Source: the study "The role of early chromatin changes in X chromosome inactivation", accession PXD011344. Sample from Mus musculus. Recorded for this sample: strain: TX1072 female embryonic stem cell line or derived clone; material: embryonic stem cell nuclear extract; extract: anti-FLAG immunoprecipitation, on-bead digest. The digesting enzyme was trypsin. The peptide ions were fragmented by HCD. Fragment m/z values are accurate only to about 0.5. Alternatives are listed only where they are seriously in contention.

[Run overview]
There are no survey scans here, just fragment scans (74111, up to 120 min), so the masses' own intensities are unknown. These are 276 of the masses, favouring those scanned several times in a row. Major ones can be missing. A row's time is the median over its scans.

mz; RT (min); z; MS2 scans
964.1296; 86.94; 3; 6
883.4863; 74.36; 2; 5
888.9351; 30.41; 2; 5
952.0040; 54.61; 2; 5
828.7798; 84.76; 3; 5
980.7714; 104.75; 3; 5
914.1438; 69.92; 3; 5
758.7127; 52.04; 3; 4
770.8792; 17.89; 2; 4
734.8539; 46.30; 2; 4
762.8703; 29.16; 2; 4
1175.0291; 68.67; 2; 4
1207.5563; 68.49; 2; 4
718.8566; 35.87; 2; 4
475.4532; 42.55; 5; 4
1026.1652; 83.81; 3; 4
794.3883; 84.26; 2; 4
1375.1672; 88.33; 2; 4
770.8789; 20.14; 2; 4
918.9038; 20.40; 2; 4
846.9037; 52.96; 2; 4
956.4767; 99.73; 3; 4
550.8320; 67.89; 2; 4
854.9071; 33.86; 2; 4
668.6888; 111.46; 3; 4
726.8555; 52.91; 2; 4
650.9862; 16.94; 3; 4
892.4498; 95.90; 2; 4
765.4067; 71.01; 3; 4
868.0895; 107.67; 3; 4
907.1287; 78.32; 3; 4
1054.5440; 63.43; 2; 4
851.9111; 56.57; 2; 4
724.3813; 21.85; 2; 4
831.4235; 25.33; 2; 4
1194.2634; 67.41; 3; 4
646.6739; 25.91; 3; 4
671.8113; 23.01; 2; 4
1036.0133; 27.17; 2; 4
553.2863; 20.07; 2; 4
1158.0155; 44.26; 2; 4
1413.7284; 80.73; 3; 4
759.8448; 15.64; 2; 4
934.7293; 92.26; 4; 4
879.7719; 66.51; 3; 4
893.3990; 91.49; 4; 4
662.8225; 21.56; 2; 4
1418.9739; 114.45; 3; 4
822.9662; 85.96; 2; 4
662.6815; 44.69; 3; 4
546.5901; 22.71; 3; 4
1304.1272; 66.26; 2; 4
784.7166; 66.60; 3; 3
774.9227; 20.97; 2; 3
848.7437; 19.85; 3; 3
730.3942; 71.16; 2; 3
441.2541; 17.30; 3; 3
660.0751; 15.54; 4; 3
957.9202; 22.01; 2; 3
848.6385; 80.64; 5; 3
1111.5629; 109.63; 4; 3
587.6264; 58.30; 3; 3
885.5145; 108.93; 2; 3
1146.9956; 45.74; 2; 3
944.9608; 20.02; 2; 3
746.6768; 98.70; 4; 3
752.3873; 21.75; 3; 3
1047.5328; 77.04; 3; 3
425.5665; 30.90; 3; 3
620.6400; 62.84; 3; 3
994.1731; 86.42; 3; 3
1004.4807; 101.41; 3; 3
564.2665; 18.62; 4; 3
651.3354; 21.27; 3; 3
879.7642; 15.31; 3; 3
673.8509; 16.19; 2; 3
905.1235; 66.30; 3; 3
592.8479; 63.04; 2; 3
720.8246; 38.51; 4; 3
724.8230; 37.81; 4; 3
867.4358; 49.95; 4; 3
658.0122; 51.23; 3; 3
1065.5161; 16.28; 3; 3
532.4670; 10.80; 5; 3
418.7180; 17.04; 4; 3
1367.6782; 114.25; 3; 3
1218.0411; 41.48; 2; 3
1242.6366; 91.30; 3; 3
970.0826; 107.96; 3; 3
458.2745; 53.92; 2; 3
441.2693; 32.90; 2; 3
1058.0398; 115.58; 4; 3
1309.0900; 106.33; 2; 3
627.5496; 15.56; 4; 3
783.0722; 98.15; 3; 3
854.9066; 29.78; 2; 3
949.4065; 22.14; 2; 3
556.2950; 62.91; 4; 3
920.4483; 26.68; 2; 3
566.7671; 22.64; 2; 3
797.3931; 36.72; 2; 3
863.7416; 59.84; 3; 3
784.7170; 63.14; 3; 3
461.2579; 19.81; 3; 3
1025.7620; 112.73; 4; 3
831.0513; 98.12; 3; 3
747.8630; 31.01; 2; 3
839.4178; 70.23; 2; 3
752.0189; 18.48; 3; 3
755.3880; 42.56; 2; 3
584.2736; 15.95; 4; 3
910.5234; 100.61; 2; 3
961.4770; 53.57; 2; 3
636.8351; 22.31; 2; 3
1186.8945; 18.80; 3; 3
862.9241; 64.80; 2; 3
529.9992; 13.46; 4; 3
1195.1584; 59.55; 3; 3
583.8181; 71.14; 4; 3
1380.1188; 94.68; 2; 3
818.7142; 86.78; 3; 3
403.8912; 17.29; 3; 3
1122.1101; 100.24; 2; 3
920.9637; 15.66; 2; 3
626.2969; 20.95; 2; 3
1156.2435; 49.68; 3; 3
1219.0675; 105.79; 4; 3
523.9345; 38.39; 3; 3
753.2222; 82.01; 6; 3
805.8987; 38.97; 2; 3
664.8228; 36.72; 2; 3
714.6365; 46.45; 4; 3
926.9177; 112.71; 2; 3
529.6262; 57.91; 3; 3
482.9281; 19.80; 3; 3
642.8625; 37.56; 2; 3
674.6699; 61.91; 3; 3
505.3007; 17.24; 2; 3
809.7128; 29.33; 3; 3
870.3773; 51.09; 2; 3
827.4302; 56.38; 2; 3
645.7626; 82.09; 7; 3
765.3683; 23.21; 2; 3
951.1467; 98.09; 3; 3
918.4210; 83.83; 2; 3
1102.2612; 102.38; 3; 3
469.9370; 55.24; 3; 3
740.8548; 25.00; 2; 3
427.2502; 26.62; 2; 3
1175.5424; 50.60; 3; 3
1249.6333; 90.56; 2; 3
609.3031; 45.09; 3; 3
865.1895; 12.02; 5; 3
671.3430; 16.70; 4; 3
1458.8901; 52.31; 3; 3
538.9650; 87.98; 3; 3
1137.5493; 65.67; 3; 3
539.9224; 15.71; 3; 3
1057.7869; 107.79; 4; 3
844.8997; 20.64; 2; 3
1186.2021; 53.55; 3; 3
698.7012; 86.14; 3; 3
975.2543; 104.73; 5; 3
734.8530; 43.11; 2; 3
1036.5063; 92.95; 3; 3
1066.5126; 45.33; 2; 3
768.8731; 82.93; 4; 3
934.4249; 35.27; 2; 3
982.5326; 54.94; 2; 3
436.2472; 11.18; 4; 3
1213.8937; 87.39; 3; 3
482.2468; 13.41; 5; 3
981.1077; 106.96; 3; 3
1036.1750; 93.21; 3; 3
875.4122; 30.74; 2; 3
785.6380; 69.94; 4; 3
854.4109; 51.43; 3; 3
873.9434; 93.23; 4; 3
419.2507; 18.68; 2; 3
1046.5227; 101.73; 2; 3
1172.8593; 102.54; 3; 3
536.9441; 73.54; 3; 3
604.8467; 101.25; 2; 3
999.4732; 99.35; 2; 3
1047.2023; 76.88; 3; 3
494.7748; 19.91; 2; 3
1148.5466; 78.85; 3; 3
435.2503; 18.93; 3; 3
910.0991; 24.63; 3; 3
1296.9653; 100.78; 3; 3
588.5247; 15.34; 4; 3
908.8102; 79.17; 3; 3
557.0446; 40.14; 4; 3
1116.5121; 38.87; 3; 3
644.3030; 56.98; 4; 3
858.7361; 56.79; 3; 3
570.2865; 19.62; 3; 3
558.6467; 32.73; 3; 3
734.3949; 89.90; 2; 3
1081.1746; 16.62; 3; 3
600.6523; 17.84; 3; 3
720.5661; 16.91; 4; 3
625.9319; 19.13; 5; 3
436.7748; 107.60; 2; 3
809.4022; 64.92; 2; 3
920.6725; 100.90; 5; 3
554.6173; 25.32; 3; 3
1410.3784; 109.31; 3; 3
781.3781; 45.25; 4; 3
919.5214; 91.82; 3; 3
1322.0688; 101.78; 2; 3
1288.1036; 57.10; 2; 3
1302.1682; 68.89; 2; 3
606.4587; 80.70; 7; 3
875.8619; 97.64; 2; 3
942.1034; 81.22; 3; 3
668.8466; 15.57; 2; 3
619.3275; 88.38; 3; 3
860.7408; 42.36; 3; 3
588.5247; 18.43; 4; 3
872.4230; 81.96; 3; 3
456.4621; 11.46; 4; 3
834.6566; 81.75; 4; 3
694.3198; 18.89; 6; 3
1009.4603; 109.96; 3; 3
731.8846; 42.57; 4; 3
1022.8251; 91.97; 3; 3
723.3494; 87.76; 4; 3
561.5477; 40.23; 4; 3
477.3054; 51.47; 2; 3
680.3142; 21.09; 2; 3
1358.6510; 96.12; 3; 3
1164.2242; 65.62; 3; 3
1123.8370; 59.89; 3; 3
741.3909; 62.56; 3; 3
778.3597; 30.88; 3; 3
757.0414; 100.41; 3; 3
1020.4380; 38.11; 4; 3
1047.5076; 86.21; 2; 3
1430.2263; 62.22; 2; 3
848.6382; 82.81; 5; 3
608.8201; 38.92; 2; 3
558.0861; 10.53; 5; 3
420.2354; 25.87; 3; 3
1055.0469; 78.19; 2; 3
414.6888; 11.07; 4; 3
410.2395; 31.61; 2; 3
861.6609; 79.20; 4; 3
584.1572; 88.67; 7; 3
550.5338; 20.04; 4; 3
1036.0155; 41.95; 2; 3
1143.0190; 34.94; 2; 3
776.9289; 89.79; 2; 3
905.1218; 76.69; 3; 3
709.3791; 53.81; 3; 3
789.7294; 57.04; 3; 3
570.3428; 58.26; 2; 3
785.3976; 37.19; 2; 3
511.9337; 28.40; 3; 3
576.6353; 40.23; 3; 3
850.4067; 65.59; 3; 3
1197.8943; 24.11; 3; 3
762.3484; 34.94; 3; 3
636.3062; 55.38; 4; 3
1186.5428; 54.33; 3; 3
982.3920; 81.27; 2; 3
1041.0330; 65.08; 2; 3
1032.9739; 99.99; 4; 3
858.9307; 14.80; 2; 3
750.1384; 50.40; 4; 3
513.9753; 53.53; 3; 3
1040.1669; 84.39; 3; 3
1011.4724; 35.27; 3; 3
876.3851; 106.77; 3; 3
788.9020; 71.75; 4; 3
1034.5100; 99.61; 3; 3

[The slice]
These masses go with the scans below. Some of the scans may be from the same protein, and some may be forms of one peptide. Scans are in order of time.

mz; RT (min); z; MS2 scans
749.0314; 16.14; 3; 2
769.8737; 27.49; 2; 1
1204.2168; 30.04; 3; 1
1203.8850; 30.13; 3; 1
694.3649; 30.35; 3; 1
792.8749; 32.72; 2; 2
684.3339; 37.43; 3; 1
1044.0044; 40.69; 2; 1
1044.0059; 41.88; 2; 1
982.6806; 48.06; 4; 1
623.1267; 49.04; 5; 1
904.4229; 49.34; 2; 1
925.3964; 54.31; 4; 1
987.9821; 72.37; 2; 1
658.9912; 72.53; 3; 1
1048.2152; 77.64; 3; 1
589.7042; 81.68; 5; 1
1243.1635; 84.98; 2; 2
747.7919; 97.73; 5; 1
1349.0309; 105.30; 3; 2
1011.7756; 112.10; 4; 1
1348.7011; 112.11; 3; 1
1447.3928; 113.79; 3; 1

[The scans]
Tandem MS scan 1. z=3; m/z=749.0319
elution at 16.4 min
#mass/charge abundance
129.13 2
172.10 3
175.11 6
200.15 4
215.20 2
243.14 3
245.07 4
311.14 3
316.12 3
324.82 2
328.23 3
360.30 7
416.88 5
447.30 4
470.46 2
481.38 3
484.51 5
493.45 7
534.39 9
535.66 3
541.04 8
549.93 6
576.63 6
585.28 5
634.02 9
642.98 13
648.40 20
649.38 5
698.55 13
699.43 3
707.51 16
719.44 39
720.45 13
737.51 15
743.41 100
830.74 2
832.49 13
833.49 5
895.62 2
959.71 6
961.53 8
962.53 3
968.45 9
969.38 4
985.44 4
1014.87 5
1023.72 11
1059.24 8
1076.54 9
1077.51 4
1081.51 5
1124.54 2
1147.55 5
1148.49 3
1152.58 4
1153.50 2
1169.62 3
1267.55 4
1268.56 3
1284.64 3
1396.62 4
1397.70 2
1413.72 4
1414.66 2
Fragment assignments:
175.11: y1
959.71: y16++
1023.72: y17++
328.23: b3
968.45: b8
743.41: precursor-H2O+++
969.38: b8 M+1
Peptide call: TPEEIERLTVDEDLSDIDR
Confidence in the match: 45%
Runners-up: other 55%

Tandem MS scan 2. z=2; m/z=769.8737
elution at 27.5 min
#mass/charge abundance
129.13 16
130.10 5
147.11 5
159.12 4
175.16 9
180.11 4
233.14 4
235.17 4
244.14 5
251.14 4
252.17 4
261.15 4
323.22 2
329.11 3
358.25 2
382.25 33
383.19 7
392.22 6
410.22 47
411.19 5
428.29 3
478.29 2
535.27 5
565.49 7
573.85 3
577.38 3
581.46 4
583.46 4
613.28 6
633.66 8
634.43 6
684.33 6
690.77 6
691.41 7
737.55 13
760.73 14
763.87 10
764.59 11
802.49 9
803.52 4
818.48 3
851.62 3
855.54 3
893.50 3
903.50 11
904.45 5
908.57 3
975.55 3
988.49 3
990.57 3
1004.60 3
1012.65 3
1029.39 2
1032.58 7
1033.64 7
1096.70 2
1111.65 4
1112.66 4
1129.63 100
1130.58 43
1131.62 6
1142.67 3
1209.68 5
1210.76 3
Fragment assignments:
175.16: y1
478.29: y4
535.27: y5
802.49: y8
903.50: y9
1032.58: y10
1129.63: y11
565.49: y11++
159.12: b2
410.22: b5
737.55: b8
1004.60: b11
261.15: y2-NH3
1111.65: y11-H2O
392.22: b5-H2O
382.25: a5
760.73: precursor-H2O++
411.19: b5 M+1
803.52: y8 M+1
904.45: y9 M+1
1130.58: y11 M+1
Peptide call: SAGGHPETGPLGSLCR
Confidence in the match: 99%

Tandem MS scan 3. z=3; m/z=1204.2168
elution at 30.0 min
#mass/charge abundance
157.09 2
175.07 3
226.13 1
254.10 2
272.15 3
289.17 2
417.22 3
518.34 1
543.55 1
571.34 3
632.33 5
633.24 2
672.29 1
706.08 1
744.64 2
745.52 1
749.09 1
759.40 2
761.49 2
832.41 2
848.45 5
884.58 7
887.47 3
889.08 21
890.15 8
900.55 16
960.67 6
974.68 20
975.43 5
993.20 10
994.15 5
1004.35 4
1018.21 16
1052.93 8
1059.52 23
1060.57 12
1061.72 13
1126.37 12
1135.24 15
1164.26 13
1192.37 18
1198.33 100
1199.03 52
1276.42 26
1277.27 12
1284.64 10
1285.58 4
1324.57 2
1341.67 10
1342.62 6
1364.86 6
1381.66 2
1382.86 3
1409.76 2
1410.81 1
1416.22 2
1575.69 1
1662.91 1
Fragment assignments:
175.07: y1
289.17: y2
417.22: y3
518.34: y4
632.33: y5
761.49: y6
848.45: y7
1059.52: y9
1284.64: y11
1341.67: y12
900.55: y16++
993.20: y18++
571.34: b5
887.47: b8
1409.76: b13
1018.21: b19++
1061.72: b20++
1135.24: b21++
1276.42: b24++
272.15: y2-NH3
1416.22: b27-H2O++
974.68: b18++ or b9
1126.37: b21-H2O++ or b21-NH3++
1198.33: precursor-H2O+++
633.24: y5 M+1
1060.57: y9 M+1
1285.58: y11 M+1
1342.62: y12 M+1
1410.81: b13 M+1
Peptide call: RPFAVTSQSFSSNSEGQHSSFGPQPNSENTQNR selected as M+1
Confidence in the match: 70%
Runners-up: RPFAVTSQSFSSN[Deamidated]SEGQHSSFGPQPNSENTQNR 5%; RPFAVTSQSFSSNSEGQ[Deamidated]HSSFGPQPNSENTQNR 5%; other 20%

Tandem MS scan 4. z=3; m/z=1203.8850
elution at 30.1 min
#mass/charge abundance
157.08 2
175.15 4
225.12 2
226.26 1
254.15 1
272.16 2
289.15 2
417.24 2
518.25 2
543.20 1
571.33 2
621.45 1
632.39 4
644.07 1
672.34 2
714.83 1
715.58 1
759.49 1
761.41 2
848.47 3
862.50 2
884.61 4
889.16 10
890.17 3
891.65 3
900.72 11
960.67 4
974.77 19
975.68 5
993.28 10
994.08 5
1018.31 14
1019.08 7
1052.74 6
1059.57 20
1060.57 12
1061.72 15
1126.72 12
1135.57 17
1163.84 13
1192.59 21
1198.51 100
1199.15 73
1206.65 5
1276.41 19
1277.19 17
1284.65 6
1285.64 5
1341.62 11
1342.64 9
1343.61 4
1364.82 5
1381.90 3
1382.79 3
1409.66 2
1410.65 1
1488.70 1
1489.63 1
Fragment assignments:
175.15: y1
289.15: y2
632.39: y5
761.41: y6
848.47: y7
1059.57: y9
1284.65: y11
1341.62: y12
900.72: y16++
993.28: y18++
759.49: b7
1018.31: b19++
1061.72: b20++
1163.84: b22++
1276.41: b24++
1381.90: b26++
157.08: y1-H2O
891.65: y16-H2O++
1192.59: y22-H2O++
1052.74: b20-H2O++
974.77: b18++ or b9
1060.57: y9 M+1
1285.64: y11 M+1
1342.64: y12 M+1
Peptide call: RPFAVTSQSFSSNSEGQHSSFGPQPNSENTQNR
Confidence in the match: 99%

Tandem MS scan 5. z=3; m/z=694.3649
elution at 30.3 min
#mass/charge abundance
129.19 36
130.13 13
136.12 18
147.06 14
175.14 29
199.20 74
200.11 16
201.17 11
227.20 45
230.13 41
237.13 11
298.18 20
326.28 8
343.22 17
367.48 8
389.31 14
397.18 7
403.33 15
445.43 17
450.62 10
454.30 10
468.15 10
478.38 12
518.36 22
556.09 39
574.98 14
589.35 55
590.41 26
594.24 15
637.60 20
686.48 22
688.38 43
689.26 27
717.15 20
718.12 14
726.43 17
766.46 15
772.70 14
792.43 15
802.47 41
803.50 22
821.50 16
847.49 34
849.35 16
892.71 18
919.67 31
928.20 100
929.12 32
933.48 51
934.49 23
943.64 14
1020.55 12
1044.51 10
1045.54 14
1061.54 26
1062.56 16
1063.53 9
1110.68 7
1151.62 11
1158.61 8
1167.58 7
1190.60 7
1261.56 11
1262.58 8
Fragment assignments:
175.14: y1
389.31: y3
518.36: y4
589.35: y5
688.38: y6
802.47: y7
933.48: y8
1061.54: y9
1261.56: y11
892.71: y16++
928.20: y17++
227.20: b2
298.18: b3
454.30: b9++
1020.55: b10
574.98: b11++
1044.51: y9-NH3
726.43: y13-H2O++
445.43: b9-H2O++
199.20: a2
590.41: y5 M+1
934.49: y8 M+1
1062.56: y9 M+1
1262.58: y11 M+1
Peptide call: IIAAKDHASIQMNVAEVDR
Confidence in the match: 99%

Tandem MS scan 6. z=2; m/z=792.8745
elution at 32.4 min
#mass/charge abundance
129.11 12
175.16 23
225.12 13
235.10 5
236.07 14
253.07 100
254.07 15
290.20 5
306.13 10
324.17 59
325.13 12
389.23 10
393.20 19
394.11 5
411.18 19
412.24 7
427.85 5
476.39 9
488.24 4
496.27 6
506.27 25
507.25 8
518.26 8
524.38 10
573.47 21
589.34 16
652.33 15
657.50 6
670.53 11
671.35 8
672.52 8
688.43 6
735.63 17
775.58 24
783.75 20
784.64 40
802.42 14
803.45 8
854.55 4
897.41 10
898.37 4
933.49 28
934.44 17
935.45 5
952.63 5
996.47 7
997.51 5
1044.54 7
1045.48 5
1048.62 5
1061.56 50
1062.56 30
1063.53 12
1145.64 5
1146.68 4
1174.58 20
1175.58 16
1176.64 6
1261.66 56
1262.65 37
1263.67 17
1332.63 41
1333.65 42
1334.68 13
Against scan 5, the neutral mass is about 496.34 Da lighter. The peaks in common include that scan's y3, y4, y5, y6, y7, y8, y9 and y11. Moved by the same mass: scan 5's b10 to 524.38 (b5 here).
Fragment assignments:
175.16: y1
290.20: y2
389.23: y3
518.26: y4
589.34: y5
688.43: y6
802.42: y7
933.49: y8
1061.56: y9
1174.58: y10
1261.66: y11
1332.63: y12
735.63: y13++
253.07: b2
324.17: b3
411.18: b4
524.38: b5
652.33: b6
897.41: b8
996.47: b9
1044.54: y9-NH3
235.10: b2-H2O
236.07: b2-NH3
306.13: b3-H2O
393.20: b4-H2O
506.27: b5-H2O
225.12: a2
496.27: a5
783.75: precursor-H2O++
394.11: b4-H2O M+1
412.24: b4 M+1
803.45: y7 M+1
898.37: b8 M+1
934.44: y8 M+1
997.51: b9 M+1
1045.48: y9-NH3 M+1
1062.56: y9 M+1
1175.58: y10 M+1
1262.65: y11 M+1
1333.65: y12 M+1
Peptide call: DHASIQMNVAEVDR
Confidence in the match: 99%

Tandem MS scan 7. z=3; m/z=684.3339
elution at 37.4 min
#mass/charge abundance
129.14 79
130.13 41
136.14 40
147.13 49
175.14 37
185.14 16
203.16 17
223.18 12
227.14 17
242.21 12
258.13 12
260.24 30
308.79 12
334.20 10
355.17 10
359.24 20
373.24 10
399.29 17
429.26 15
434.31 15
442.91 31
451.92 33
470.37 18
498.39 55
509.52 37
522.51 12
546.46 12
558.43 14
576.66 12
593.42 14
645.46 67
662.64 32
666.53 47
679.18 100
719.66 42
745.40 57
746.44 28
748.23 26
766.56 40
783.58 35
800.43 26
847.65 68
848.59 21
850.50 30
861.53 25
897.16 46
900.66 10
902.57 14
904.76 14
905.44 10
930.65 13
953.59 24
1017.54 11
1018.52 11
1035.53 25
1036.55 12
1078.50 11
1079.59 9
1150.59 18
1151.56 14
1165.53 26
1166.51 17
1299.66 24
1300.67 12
Fragment assignments:
147.13: y1
260.24: y2
783.58: y14++
258.13: b2
129.14: y1-H2O
242.21: y2-H2O
429.26: y4-NH3
Peptide call: EQIDNLAMRSFGENDALK
Confidence in the match: 65%
Runners-up: other 35%

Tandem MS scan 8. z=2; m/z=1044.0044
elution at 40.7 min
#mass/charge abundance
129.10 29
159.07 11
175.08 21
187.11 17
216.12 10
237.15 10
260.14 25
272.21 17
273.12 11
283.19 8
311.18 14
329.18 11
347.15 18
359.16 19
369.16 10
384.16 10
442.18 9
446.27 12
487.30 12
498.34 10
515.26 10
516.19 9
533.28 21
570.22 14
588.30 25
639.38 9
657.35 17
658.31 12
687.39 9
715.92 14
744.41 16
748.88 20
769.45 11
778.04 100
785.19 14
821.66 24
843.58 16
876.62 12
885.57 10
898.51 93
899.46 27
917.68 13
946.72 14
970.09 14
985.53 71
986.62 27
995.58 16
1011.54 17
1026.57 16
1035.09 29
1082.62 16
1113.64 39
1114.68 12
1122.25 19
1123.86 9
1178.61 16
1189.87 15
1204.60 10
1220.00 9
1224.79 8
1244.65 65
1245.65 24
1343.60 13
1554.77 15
Fragment assignments:
175.08: y1
272.21: y2
359.16: y3
487.30: y4
588.30: y5
898.51: y9
985.53: y10
1113.64: y11
1244.65: y12
1554.77: y16
778.04: y16++
821.66: y17++
885.57: y18++
187.11: b2
446.27: b4
533.28: b5
1343.60: b14
515.26: b5-H2O
159.07: a2
687.39: b7 or y6
744.41: b8 or y7
1035.09: precursor-H2O++
899.46: y9 M+1
986.62: y10 M+1
1114.68: y11 M+1
1245.65: y12 M+1
Peptide call: SVMQSPGGVMQSPGGVTQSPR
Confidence in the match: 99%

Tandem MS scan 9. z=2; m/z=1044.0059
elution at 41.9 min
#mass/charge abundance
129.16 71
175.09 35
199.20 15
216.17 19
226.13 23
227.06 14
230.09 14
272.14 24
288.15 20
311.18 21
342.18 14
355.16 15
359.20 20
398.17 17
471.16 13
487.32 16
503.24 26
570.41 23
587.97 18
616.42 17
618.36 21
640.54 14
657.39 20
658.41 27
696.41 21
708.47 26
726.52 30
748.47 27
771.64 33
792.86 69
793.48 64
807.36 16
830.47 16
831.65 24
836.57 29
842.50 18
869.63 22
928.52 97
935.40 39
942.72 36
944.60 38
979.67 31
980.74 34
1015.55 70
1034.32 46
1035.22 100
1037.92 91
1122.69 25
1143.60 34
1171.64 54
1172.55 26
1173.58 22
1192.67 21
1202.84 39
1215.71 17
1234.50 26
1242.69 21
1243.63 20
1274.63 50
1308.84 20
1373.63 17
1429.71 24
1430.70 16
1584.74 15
Fragment assignments:
175.09: y1
272.14: y2
359.20: y3
487.32: y4
618.36: y5
831.65: y8
928.52: y9
1015.55: y10
1143.60: y11
1274.63: y12
1373.63: y13
1430.70: y14
1584.74: y16
792.86: y16++
836.57: y17++
288.15: b3
503.24: b5
657.39: b7
944.60: b10
342.18: y3-NH3
398.17: b4-H2O
696.41: b8-H2O
1035.22: precursor-H2O++
Peptide call: SVTQSPGGVMQSPGGVMQSPR
Confidence in the match: 99%

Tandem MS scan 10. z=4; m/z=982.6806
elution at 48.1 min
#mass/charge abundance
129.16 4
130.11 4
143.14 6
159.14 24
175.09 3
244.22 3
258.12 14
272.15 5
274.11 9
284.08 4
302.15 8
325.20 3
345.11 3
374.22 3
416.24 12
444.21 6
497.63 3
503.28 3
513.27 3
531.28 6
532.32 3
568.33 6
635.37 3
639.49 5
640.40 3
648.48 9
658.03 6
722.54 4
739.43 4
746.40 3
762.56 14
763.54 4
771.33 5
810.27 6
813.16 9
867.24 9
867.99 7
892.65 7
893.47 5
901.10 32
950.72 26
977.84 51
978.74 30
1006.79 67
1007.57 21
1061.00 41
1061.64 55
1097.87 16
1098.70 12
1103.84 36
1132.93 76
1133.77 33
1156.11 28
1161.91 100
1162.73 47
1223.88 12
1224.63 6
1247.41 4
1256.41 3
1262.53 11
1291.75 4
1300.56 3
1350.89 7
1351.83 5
Fragment assignments:
175.09: y1
374.22: y3
503.28: y4
648.48: y10++
762.56: y12++
813.16: y13++
810.27: y20+++
867.24: y22+++
1350.89: y23++
901.10: y23+++
1006.79: y26+++
1061.00: y27+++
1103.84: y28+++
1132.93: y29+++
1161.91: y30+++
1223.88: y31+++
143.14: b2
258.12: b3
444.21: b4
531.28: b5
746.40: b7
513.27: b5-H2O
416.24: a4
1097.87: y28-H2O+++ or y28-NH3+++
977.84: precursor-H2O++++
159.14: immonium W
Peptide call: AADWSSQYSMVTGNSRENGMETPMHENPEWEKAR selected as M+2
Confidence in the match: 55%
Runners-up: AADWSSQYSMVTGNSREN[Deamidated]GMETPMHENPEWEKAR selected as M+1 35%; AADWSSQYSMVTGN[Deamidated]SRENGMETPMHENPEWEKAR selected as M+1 5%
The extra dalton could be deamidation or an isotope peak.

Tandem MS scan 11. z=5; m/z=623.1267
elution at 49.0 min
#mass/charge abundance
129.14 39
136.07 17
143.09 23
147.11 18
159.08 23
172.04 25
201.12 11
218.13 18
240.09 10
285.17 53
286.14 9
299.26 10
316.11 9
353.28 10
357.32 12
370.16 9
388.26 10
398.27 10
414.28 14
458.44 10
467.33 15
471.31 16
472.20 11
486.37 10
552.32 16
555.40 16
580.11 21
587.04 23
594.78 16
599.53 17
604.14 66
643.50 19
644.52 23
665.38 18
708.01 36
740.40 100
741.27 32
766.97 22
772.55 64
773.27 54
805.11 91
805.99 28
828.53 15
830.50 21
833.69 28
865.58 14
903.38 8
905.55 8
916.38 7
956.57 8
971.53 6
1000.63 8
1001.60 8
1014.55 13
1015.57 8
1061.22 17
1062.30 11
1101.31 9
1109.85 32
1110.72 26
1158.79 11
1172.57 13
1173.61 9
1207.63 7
Fragment assignments:
147.11: y1
218.13: y2
414.28: y4
471.31: y5
357.32: y7++
828.53: y8
1014.55: y9
1172.57: y11
587.04: y11++
643.50: y12++
1061.22: y19++
708.01: y19+++
1109.85: y20++
740.40: y20+++
772.55: y21+++
805.11: y22+++
172.04: b2
285.17: b3
665.38: b14++
129.14: y1-H2O
201.12: y2-NH3
159.08: immonium W
1015.57: y9 M+1
1173.61: y11 M+1
Peptide call: NGIAGSSLPPPPIKHNMDIGTWDNKGPVAK
Confidence in the match: 99%

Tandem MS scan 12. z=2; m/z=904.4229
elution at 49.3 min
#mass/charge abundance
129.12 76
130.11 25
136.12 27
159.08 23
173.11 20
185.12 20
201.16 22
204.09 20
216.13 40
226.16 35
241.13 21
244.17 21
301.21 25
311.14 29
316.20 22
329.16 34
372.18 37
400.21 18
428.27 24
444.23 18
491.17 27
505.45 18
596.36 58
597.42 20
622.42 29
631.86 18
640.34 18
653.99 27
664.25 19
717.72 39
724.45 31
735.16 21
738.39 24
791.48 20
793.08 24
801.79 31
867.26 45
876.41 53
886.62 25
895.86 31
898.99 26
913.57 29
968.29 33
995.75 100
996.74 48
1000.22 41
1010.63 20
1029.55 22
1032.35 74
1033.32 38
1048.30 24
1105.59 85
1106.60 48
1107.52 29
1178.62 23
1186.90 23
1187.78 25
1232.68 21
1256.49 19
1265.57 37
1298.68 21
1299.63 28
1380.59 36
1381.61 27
Fragment assignments:
491.17: y4
622.42: y5
1178.62: y10
1265.57: y11
1380.59: y12
129.12: b2
216.13: b3
329.16: b4
428.27: b5
244.17: y2-NH3
372.18: y3-H2O
311.14: b4-H2O
1299.63: b13-H2O
301.21: a4
400.21: a5
895.86: precursor-H2O++
1381.61: y12 M+1
Peptide call: AGSLVDSNVDEVMTENK
Confidence in the match: 99%

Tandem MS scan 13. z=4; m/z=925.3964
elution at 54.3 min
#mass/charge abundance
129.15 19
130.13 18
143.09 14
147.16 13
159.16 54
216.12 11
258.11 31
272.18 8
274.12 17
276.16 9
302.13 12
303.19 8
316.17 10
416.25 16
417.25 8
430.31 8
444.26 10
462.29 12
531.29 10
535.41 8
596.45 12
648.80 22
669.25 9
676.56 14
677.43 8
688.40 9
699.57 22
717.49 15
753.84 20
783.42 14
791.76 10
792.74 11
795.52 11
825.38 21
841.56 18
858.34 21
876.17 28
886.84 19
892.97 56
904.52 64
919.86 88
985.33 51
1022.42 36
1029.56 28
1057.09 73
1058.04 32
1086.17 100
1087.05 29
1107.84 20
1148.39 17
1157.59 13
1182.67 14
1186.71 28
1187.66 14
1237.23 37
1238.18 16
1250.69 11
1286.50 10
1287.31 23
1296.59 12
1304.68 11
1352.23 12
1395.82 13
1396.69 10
Fragment assignments:
147.16: y1
276.16: y2
462.29: y3
688.40: y5
1296.59: y10
648.80: y10++
1186.71: y20++
1237.23: y21++
825.38: y21+++
1286.50: y22++
1352.23: y23++
1395.82: y24++
985.33: y25+++
1057.09: y27+++
1086.17: y28+++
143.09: b2
258.11: b3
531.29: b5
1250.69: b23++
129.15: y1-H2O
444.26: b4 or y3-H2O
699.57: y11++ or y17-H2O+++
858.34: y22+++ or y14++
159.16: immonium W
Peptide call: AADWSSQYSMVTGNSRENGMETPMHENPEWEK
Confidence in the match: 99%

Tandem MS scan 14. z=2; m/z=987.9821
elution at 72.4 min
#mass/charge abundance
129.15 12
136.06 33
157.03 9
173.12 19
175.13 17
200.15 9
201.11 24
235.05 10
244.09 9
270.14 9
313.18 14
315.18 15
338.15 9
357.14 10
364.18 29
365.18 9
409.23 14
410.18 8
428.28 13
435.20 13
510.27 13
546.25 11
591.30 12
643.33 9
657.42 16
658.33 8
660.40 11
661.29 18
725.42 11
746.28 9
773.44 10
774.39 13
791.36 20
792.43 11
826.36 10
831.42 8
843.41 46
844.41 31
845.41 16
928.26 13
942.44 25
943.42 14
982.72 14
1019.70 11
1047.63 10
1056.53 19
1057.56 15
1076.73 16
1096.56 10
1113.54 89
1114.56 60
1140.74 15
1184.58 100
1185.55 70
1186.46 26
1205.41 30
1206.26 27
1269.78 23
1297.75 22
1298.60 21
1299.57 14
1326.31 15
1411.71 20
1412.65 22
Fragment assignments:
175.13: y1
338.15: y2
409.23: y3
510.27: y4
657.42: y5
843.41: y7
942.44: y8
1056.53: y9
1113.54: y10
1184.58: y11
1297.75: y12
1411.71: y13
201.11: b2
364.18: b3
435.20: b4
791.36: b7
157.03: y1-H2O
826.36: y7-NH3
1096.56: y10-NH3
546.25: b5-H2O
660.40: b6-H2O
661.29: b6-NH3
773.44: b7-H2O
774.39: b7-NH3
173.12: a2
136.06: immonium Y
365.18: b3 M+1
658.33: y5 M+1
792.43: b7 M+1
844.41: y7 M+1
943.42: y8 M+1
1057.56: y9 M+1
1114.56: y10 M+1
1185.55: y11 M+1
1298.60: y12 M+1
1412.65: y13 M+1
Peptide call: SLYAENLAGNVGEFTAYR
Confidence in the match: 99%

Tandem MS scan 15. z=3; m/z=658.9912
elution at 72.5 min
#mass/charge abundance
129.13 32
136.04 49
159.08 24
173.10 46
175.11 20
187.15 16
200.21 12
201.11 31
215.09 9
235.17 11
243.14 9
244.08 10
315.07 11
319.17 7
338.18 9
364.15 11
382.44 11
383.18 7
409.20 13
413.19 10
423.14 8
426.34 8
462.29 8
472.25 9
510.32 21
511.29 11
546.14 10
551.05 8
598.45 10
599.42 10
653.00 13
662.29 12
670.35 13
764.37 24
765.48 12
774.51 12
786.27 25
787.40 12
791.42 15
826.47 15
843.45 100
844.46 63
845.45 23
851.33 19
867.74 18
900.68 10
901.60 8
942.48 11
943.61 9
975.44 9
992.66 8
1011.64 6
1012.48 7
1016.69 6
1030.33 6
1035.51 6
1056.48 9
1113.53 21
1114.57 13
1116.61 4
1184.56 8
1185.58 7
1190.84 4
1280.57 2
Same neutral mass as scan 14, at another charge and at about the same time. The peaks in common include scan 14's y2, y3, y4, y7, y8, y9, y10 and y11.
Fragment assignments:
175.11: y1
338.18: y2
409.20: y3
510.32: y4
786.27: y6
843.45: y7
942.48: y8
1056.48: y9
1113.53: y10
1184.56: y11
201.11: b2
364.15: b3
791.42: b7
1280.57: y12-NH3
173.10: a2
653.00: precursor-H2O+++
136.04: immonium Y
787.40: y6 M+1
844.46: y7 M+1
1185.58: y11 M+1
Peptide call: SLYAENLAGNVGEFTAYR
Confidence in the match: 99%

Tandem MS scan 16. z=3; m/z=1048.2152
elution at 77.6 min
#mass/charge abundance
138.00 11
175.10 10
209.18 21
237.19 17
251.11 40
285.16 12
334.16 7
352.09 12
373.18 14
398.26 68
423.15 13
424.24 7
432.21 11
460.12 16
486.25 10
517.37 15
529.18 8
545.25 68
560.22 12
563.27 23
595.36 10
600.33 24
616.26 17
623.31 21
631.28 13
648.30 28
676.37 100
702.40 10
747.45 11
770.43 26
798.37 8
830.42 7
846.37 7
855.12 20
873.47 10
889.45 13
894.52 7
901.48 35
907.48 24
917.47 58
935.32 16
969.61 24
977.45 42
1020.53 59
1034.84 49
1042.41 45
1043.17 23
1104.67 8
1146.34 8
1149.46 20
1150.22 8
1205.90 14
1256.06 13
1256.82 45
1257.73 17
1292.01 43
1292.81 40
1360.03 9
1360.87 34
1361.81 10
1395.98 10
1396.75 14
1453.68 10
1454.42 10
Fragment assignments:
175.10: y1
907.48: y16++
1034.84: y19++
1149.46: y21++
1256.82: y23++
1292.01: y24++
1360.87: y25++
1453.68: y27++
237.19: b2
352.09: b3
423.15: b4
560.22: b5
631.28: b6
616.26: b12++
334.16: b3-H2O
209.18: a2
969.61: y27+++ or y8-NH3
1042.41: precursor-H2O+++
Peptide call: HVDAHATLNDGVVVQVMGLLSNNNQ[Deamidated]ALRR
Confidence in the match: 20%
Runners-up: HVDAHATLNDGVVVQVMGLLSNNN[Deamidated]QALRR 20%; HVDAHATLNDGVVVQ[Deamidated]VMGLLSNNNQALRR 15%; HVDAHATLNDGVVVQVMGLLSNN[Deamidated]NQALRR 10%; other 35%
The peaks do not settle the modification site.

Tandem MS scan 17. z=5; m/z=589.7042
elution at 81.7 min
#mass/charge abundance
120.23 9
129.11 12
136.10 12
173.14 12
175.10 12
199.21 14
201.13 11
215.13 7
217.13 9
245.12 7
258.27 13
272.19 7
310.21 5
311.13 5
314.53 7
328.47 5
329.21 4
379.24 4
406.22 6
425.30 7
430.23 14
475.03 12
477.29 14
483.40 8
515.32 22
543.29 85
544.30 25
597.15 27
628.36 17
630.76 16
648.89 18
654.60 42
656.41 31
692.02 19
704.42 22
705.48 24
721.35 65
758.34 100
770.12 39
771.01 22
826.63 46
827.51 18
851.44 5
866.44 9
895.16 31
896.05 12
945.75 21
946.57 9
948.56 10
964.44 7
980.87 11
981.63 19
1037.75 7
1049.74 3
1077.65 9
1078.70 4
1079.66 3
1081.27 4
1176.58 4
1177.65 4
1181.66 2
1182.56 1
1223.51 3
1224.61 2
Fragment assignments:
175.10: y1
1181.66: y10
705.48: y12++
770.12: y13++
826.63: y14++
895.16: y15++
597.15: y15+++
945.75: y16++
630.76: y16+++
980.87: y17++
654.60: y17+++
1081.27: y19++
721.35: y19+++
430.23: b4
543.29: b5
272.19: b5++
656.41: b6
515.32: a5
628.36: a6
120.23: immonium F
544.30: b5 M+1
1182.56: y10 M+1
Peptide call: ARDSLIQSLATHLELDGFERGPFSER
Confidence in the match: 99%

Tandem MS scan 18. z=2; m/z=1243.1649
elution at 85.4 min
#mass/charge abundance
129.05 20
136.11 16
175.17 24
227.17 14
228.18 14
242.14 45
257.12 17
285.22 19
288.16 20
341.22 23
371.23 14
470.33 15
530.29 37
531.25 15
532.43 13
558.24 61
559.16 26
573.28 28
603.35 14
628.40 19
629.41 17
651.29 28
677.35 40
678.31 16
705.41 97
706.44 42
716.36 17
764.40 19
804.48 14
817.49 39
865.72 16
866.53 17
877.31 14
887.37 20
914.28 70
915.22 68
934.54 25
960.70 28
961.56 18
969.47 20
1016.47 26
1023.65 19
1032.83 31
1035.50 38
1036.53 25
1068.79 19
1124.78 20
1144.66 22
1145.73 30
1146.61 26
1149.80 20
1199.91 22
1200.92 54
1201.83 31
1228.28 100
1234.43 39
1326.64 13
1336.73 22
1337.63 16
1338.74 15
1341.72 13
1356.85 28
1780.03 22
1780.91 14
Fragment assignments:
175.17: y1
288.16: y2
716.36: y6
887.37: y8
1016.47: y9
1144.66: y10
1356.85: y12
1032.83: y18++
1068.79: y19++
1199.91: y21++
558.24: b5
705.41: b6
1341.72: b12
1035.50: b19++
530.29: a5
677.35: a6
1234.43: precursor-H2O++
136.11: immonium Y
559.16: b5 M+1
706.44: b6 M+1
Peptide call: SVYAHFPIN[Deamidated]VVIQENGSLVEIR
Confidence in the match: 65%
Runners-up: SVYAHFPINVVIQENGSLVEIR selected as M+1 15%; other 20%
The extra dalton could be deamidation or an isotope peak.

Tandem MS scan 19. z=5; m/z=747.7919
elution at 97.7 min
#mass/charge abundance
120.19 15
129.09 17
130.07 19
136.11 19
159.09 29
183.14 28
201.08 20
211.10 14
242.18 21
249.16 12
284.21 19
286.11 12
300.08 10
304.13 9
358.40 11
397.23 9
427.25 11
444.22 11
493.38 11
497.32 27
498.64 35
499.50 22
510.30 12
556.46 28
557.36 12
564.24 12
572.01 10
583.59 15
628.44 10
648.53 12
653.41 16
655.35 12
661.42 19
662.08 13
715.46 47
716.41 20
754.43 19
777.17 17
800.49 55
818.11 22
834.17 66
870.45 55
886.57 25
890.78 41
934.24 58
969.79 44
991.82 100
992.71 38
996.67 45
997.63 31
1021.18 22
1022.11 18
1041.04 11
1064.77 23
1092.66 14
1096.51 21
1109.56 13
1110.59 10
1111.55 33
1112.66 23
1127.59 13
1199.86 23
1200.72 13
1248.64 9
Fragment assignments:
715.46: y6
358.40: y6++
1111.55: y9
556.46: y9++
1248.64: y10
818.11: y13++
886.57: y14++
991.82: y16++
1199.86: y20++
800.49: y20+++
870.45: y22+++
242.18: b2
1127.59: b9
564.24: b9++
996.67: y8-H2O
934.24: y15-H2O++
1109.56: b9-H2O
159.09: immonium W
716.41: y6 M+1
997.63: y8-H2O M+1
1112.66: y9 M+1
Peptide call: LQKEVDNWNPLTDTVPIHSWIHPWLPLMQAR
Confidence in the match: 90%

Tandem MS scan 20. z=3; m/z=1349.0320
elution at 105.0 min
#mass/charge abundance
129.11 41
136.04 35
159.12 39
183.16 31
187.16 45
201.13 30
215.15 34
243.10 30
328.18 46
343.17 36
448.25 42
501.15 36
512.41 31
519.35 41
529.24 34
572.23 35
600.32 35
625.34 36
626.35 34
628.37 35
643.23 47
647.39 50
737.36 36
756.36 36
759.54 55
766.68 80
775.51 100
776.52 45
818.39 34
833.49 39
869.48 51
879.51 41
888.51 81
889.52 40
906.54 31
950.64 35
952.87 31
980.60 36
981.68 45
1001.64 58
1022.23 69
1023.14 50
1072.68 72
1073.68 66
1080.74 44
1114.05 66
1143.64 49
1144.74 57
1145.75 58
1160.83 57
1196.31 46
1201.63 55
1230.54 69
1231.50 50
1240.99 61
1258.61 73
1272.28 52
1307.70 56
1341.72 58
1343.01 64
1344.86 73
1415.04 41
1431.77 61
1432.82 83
Fragment assignments:
448.25: y4
519.35: y5
647.39: y6
775.51: y7
888.51: y8
1001.64: y9
1072.68: y10
1143.64: y11
1344.86: y13
1431.77: y14
159.12: b2
833.49: b9
759.54: b15++
129.11: y1-H2O
600.32: b7-H2O
201.13: b7-NH3+++ or b7-H2O+++
1343.01: precursor-H2O+++
776.52: y7 M+1
889.52: y8 M+1
Peptide call: TGVACSVSQAQKDELILEGNDIELVSNSAALIQQATTVK selected as M+1
Confidence in the match: 50%
Runners-up: TGVACSVSQAQKDELILEGN[Deamidated]DIELVSNSAALIQQATTVK 20%; TGVACSVSQAQ[Deamidated]KDELILEGNDIELVSNSAALIQQATTVK 10%; other 20%

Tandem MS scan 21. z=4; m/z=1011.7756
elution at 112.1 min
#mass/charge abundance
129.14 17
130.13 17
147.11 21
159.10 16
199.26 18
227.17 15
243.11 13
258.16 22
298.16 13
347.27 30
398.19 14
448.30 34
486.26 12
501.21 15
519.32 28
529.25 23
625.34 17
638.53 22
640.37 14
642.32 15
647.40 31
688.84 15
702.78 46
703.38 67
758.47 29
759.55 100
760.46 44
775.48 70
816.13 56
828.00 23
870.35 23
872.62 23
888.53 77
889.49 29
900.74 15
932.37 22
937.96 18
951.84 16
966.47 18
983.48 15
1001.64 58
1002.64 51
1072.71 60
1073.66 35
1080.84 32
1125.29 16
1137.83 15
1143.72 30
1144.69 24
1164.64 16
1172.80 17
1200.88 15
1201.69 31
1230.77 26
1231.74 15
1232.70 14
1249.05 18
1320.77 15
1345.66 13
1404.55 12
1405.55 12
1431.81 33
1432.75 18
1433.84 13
Fragment assignments:
147.11: y1
347.27: y3
448.30: y4
519.32: y5
647.40: y6
775.48: y7
888.53: y8
1001.64: y9
1072.71: y10
1143.72: y11
1230.77: y12
1431.81: y14
1320.77: y25++
159.10: b2
258.16: b3
638.53: b13++
1404.55: b14
702.78: b14++
759.55: b15++
816.13: b16++
872.62: b17++
129.14: y1-H2O
130.13: y1-NH3
758.47: y7-NH3
501.21: b6-H2O
889.49: y8 M+1
1073.66: y10 M+1
1144.69: y11 M+1
1231.74: y12 M+1
1405.55: b14 M+1
1432.75: y14 M+1
Peptide call: TGVACSVSQAQKDELILEGNDIELVSNSAALIQQATTVK
Confidence in the match: 99%

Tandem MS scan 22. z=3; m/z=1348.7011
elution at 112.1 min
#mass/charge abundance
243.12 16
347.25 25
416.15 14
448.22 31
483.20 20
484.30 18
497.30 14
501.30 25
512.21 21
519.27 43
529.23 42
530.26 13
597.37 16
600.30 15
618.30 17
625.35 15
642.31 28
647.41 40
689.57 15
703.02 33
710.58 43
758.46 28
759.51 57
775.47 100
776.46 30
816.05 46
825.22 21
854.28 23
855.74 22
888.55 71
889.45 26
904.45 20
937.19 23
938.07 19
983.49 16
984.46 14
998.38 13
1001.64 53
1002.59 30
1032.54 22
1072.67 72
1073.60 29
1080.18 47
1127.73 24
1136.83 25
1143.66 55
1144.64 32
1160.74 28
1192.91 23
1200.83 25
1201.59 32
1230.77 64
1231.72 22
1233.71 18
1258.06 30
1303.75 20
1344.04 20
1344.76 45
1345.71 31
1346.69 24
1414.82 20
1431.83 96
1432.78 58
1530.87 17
The same neutral mass as scan 21, at another charge and at about the same time. Shared peaks include that scan's y6, y7, y8, y9, y10, y11, y12 and y14.
Fragment assignments:
347.25: y3
448.22: y4
647.41: y6
775.47: y7
888.55: y8
1001.64: y9
1072.67: y10
1143.66: y11
1230.77: y12
1344.76: y13
1431.83: y14
1530.87: y15
618.30: b7
904.45: b10
1032.54: b11
1160.74: b12
703.02: b14++
759.51: b15++
816.05: b16++
937.19: b18++
1080.18: b21++
1136.83: b22++
1258.06: b24++
758.46: y7-NH3
1414.82: y14-NH3
600.30: b7-H2O
1127.73: b22-H2O++
519.27: b6 or y5
776.46: y7 M+1
889.45: y8 M+1
1002.59: y9 M+1
1073.60: y10 M+1
1144.64: y11 M+1
1231.72: y12 M+1
1345.71: y13 M+1
1432.78: y14 M+1
Peptide call: TGVACSVSQAQKDELILEGNDIELVSNSAALIQQATTVK
Confidence in the match: 99%

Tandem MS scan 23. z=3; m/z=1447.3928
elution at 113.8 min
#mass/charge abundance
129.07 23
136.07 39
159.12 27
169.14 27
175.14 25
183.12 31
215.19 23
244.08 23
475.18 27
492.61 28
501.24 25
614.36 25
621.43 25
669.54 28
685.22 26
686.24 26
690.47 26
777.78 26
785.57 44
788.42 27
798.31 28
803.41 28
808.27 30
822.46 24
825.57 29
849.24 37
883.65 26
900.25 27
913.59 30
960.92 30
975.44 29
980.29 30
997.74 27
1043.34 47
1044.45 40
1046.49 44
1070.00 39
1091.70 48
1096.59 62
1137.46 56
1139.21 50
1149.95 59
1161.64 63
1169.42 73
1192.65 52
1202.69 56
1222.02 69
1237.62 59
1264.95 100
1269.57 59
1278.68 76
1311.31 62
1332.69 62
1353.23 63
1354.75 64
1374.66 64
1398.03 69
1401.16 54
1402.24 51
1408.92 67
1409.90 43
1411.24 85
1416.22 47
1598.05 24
Fragment assignments:
244.08: y2
685.22: y6
822.46: y7
808.27: y22+++
1398.03: y25++
159.12: b2
1374.66: b13
1137.46: b22++
129.07: y1-H2O
975.44: b9-NH3
136.07: immonium Y
Peptide call: SANYCHTSQGDPIGLIM[Oxidation]LGEVALGNMYELKHASHISKLPK selected as M+1
Confidence in the match: 40%
Runners-up: SANYCHTSQGDPIGLIMLGEVALGNM[Oxidation]YELKHASHISKLPK selected as M+1 20%; other 40%
The peaks do not settle the modification site.

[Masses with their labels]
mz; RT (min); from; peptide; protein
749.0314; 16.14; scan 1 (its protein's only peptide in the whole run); TPEEIERLTVDEDLSDIDR (only a guess); Ppp4r4, if the peptide is right (rests on one peptide)
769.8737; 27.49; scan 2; SAGGHPETGPLGSLCR; Pimreg
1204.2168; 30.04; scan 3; RPFAVTSQSFSSNSEGQHSSFGPQPNSENTQNR selected as M+1 (modification uncertain); Leng8
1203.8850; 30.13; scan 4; RPFAVTSQSFSSNSEGQHSSFGPQPNSENTQNR; Leng8
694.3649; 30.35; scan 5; IIAAKDHASIQMNVAEVDR; Rps21
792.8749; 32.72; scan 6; DHASIQMNVAEVDR; Rps21
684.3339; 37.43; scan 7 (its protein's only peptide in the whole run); EQIDNLAMRSFGENDALK (uncertain); Rlim, if the peptide is right (rests on one peptide)
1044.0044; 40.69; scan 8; SVMQSPGGVMQSPGGVTQSPR; Simc1
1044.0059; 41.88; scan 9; SVTQSPGGVMQSPGGVMQSPR; Simc1
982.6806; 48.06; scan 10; AADWSSQYSMVTGNSRENGMETPMHENPEWEKAR selected as M+2 (uncertain); Leng8
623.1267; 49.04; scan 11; NGIAGSSLPPPPIKHNMDIGTWDNKGPVAK; Ythdf2
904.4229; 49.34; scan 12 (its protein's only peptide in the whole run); AGSLVDSNVDEVMTENK; Cenpf (rests on one peptide)
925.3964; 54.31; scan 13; AADWSSQYSMVTGNSRENGMETPMHENPEWEK; Leng8
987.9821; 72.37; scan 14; SLYAENLAGNVGEFTAYR; Leng8
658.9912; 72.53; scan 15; SLYAENLAGNVGEFTAYR; Leng8
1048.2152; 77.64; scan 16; HVDAHATLNDGVVVQVMGLLSNNNQ[Deamidated]ALRR (only a guess); G3bp1, if the peptide is right
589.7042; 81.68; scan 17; ARDSLIQSLATHLELDGFERGPFSER; Rad50
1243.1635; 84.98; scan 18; SVYAHFPIN[Deamidated]VVIQENGSLVEIR (uncertain); Rpl9, if the peptide is right
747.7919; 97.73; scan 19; LQKEVDNWNPLTDTVPIHSWIHPWLPLMQAR; Tfip11
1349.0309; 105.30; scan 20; TGVACSVSQAQKDELILEGNDIELVSNSAALIQQATTVK selected as M+1 (uncertain); Rpl9, if the peptide is right
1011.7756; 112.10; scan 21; TGVACSVSQAQKDELILEGNDIELVSNSAALIQQATTVK; Rpl9
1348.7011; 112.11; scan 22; TGVACSVSQAQKDELILEGNDIELVSNSAALIQQATTVK; Rpl9
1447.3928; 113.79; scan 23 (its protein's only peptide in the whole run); SANYCHTSQGDPIGLIM[Oxidation]LGEVALGNMYELKHASHISKLPK selected as M+1 (only a guess); Parp1, if the peptide is right (rests on one peptide)

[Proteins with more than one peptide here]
- Scans 3, 4, 10, 13, 14 and 15: 4 peptides of Leukocyte receptor cluster member 8 homolog (Leng8, Q8CBY3). These scans cover residues 10-43, 242-274 and 650-667 of its 785 residues.
- Scans 5 and 6: 2 peptides of Small ribosomal subunit protein eS21 (Rps21, Q9CQR2). These scans cover residues 23-41 of its 83 residues.
- Scans 8 and 9: 2 peptides of SUMO-interacting motif-containing protein 1 (Simc1, E9Q6E9). These scans cover residues 450-470 and 527-547 of its 1354 residues.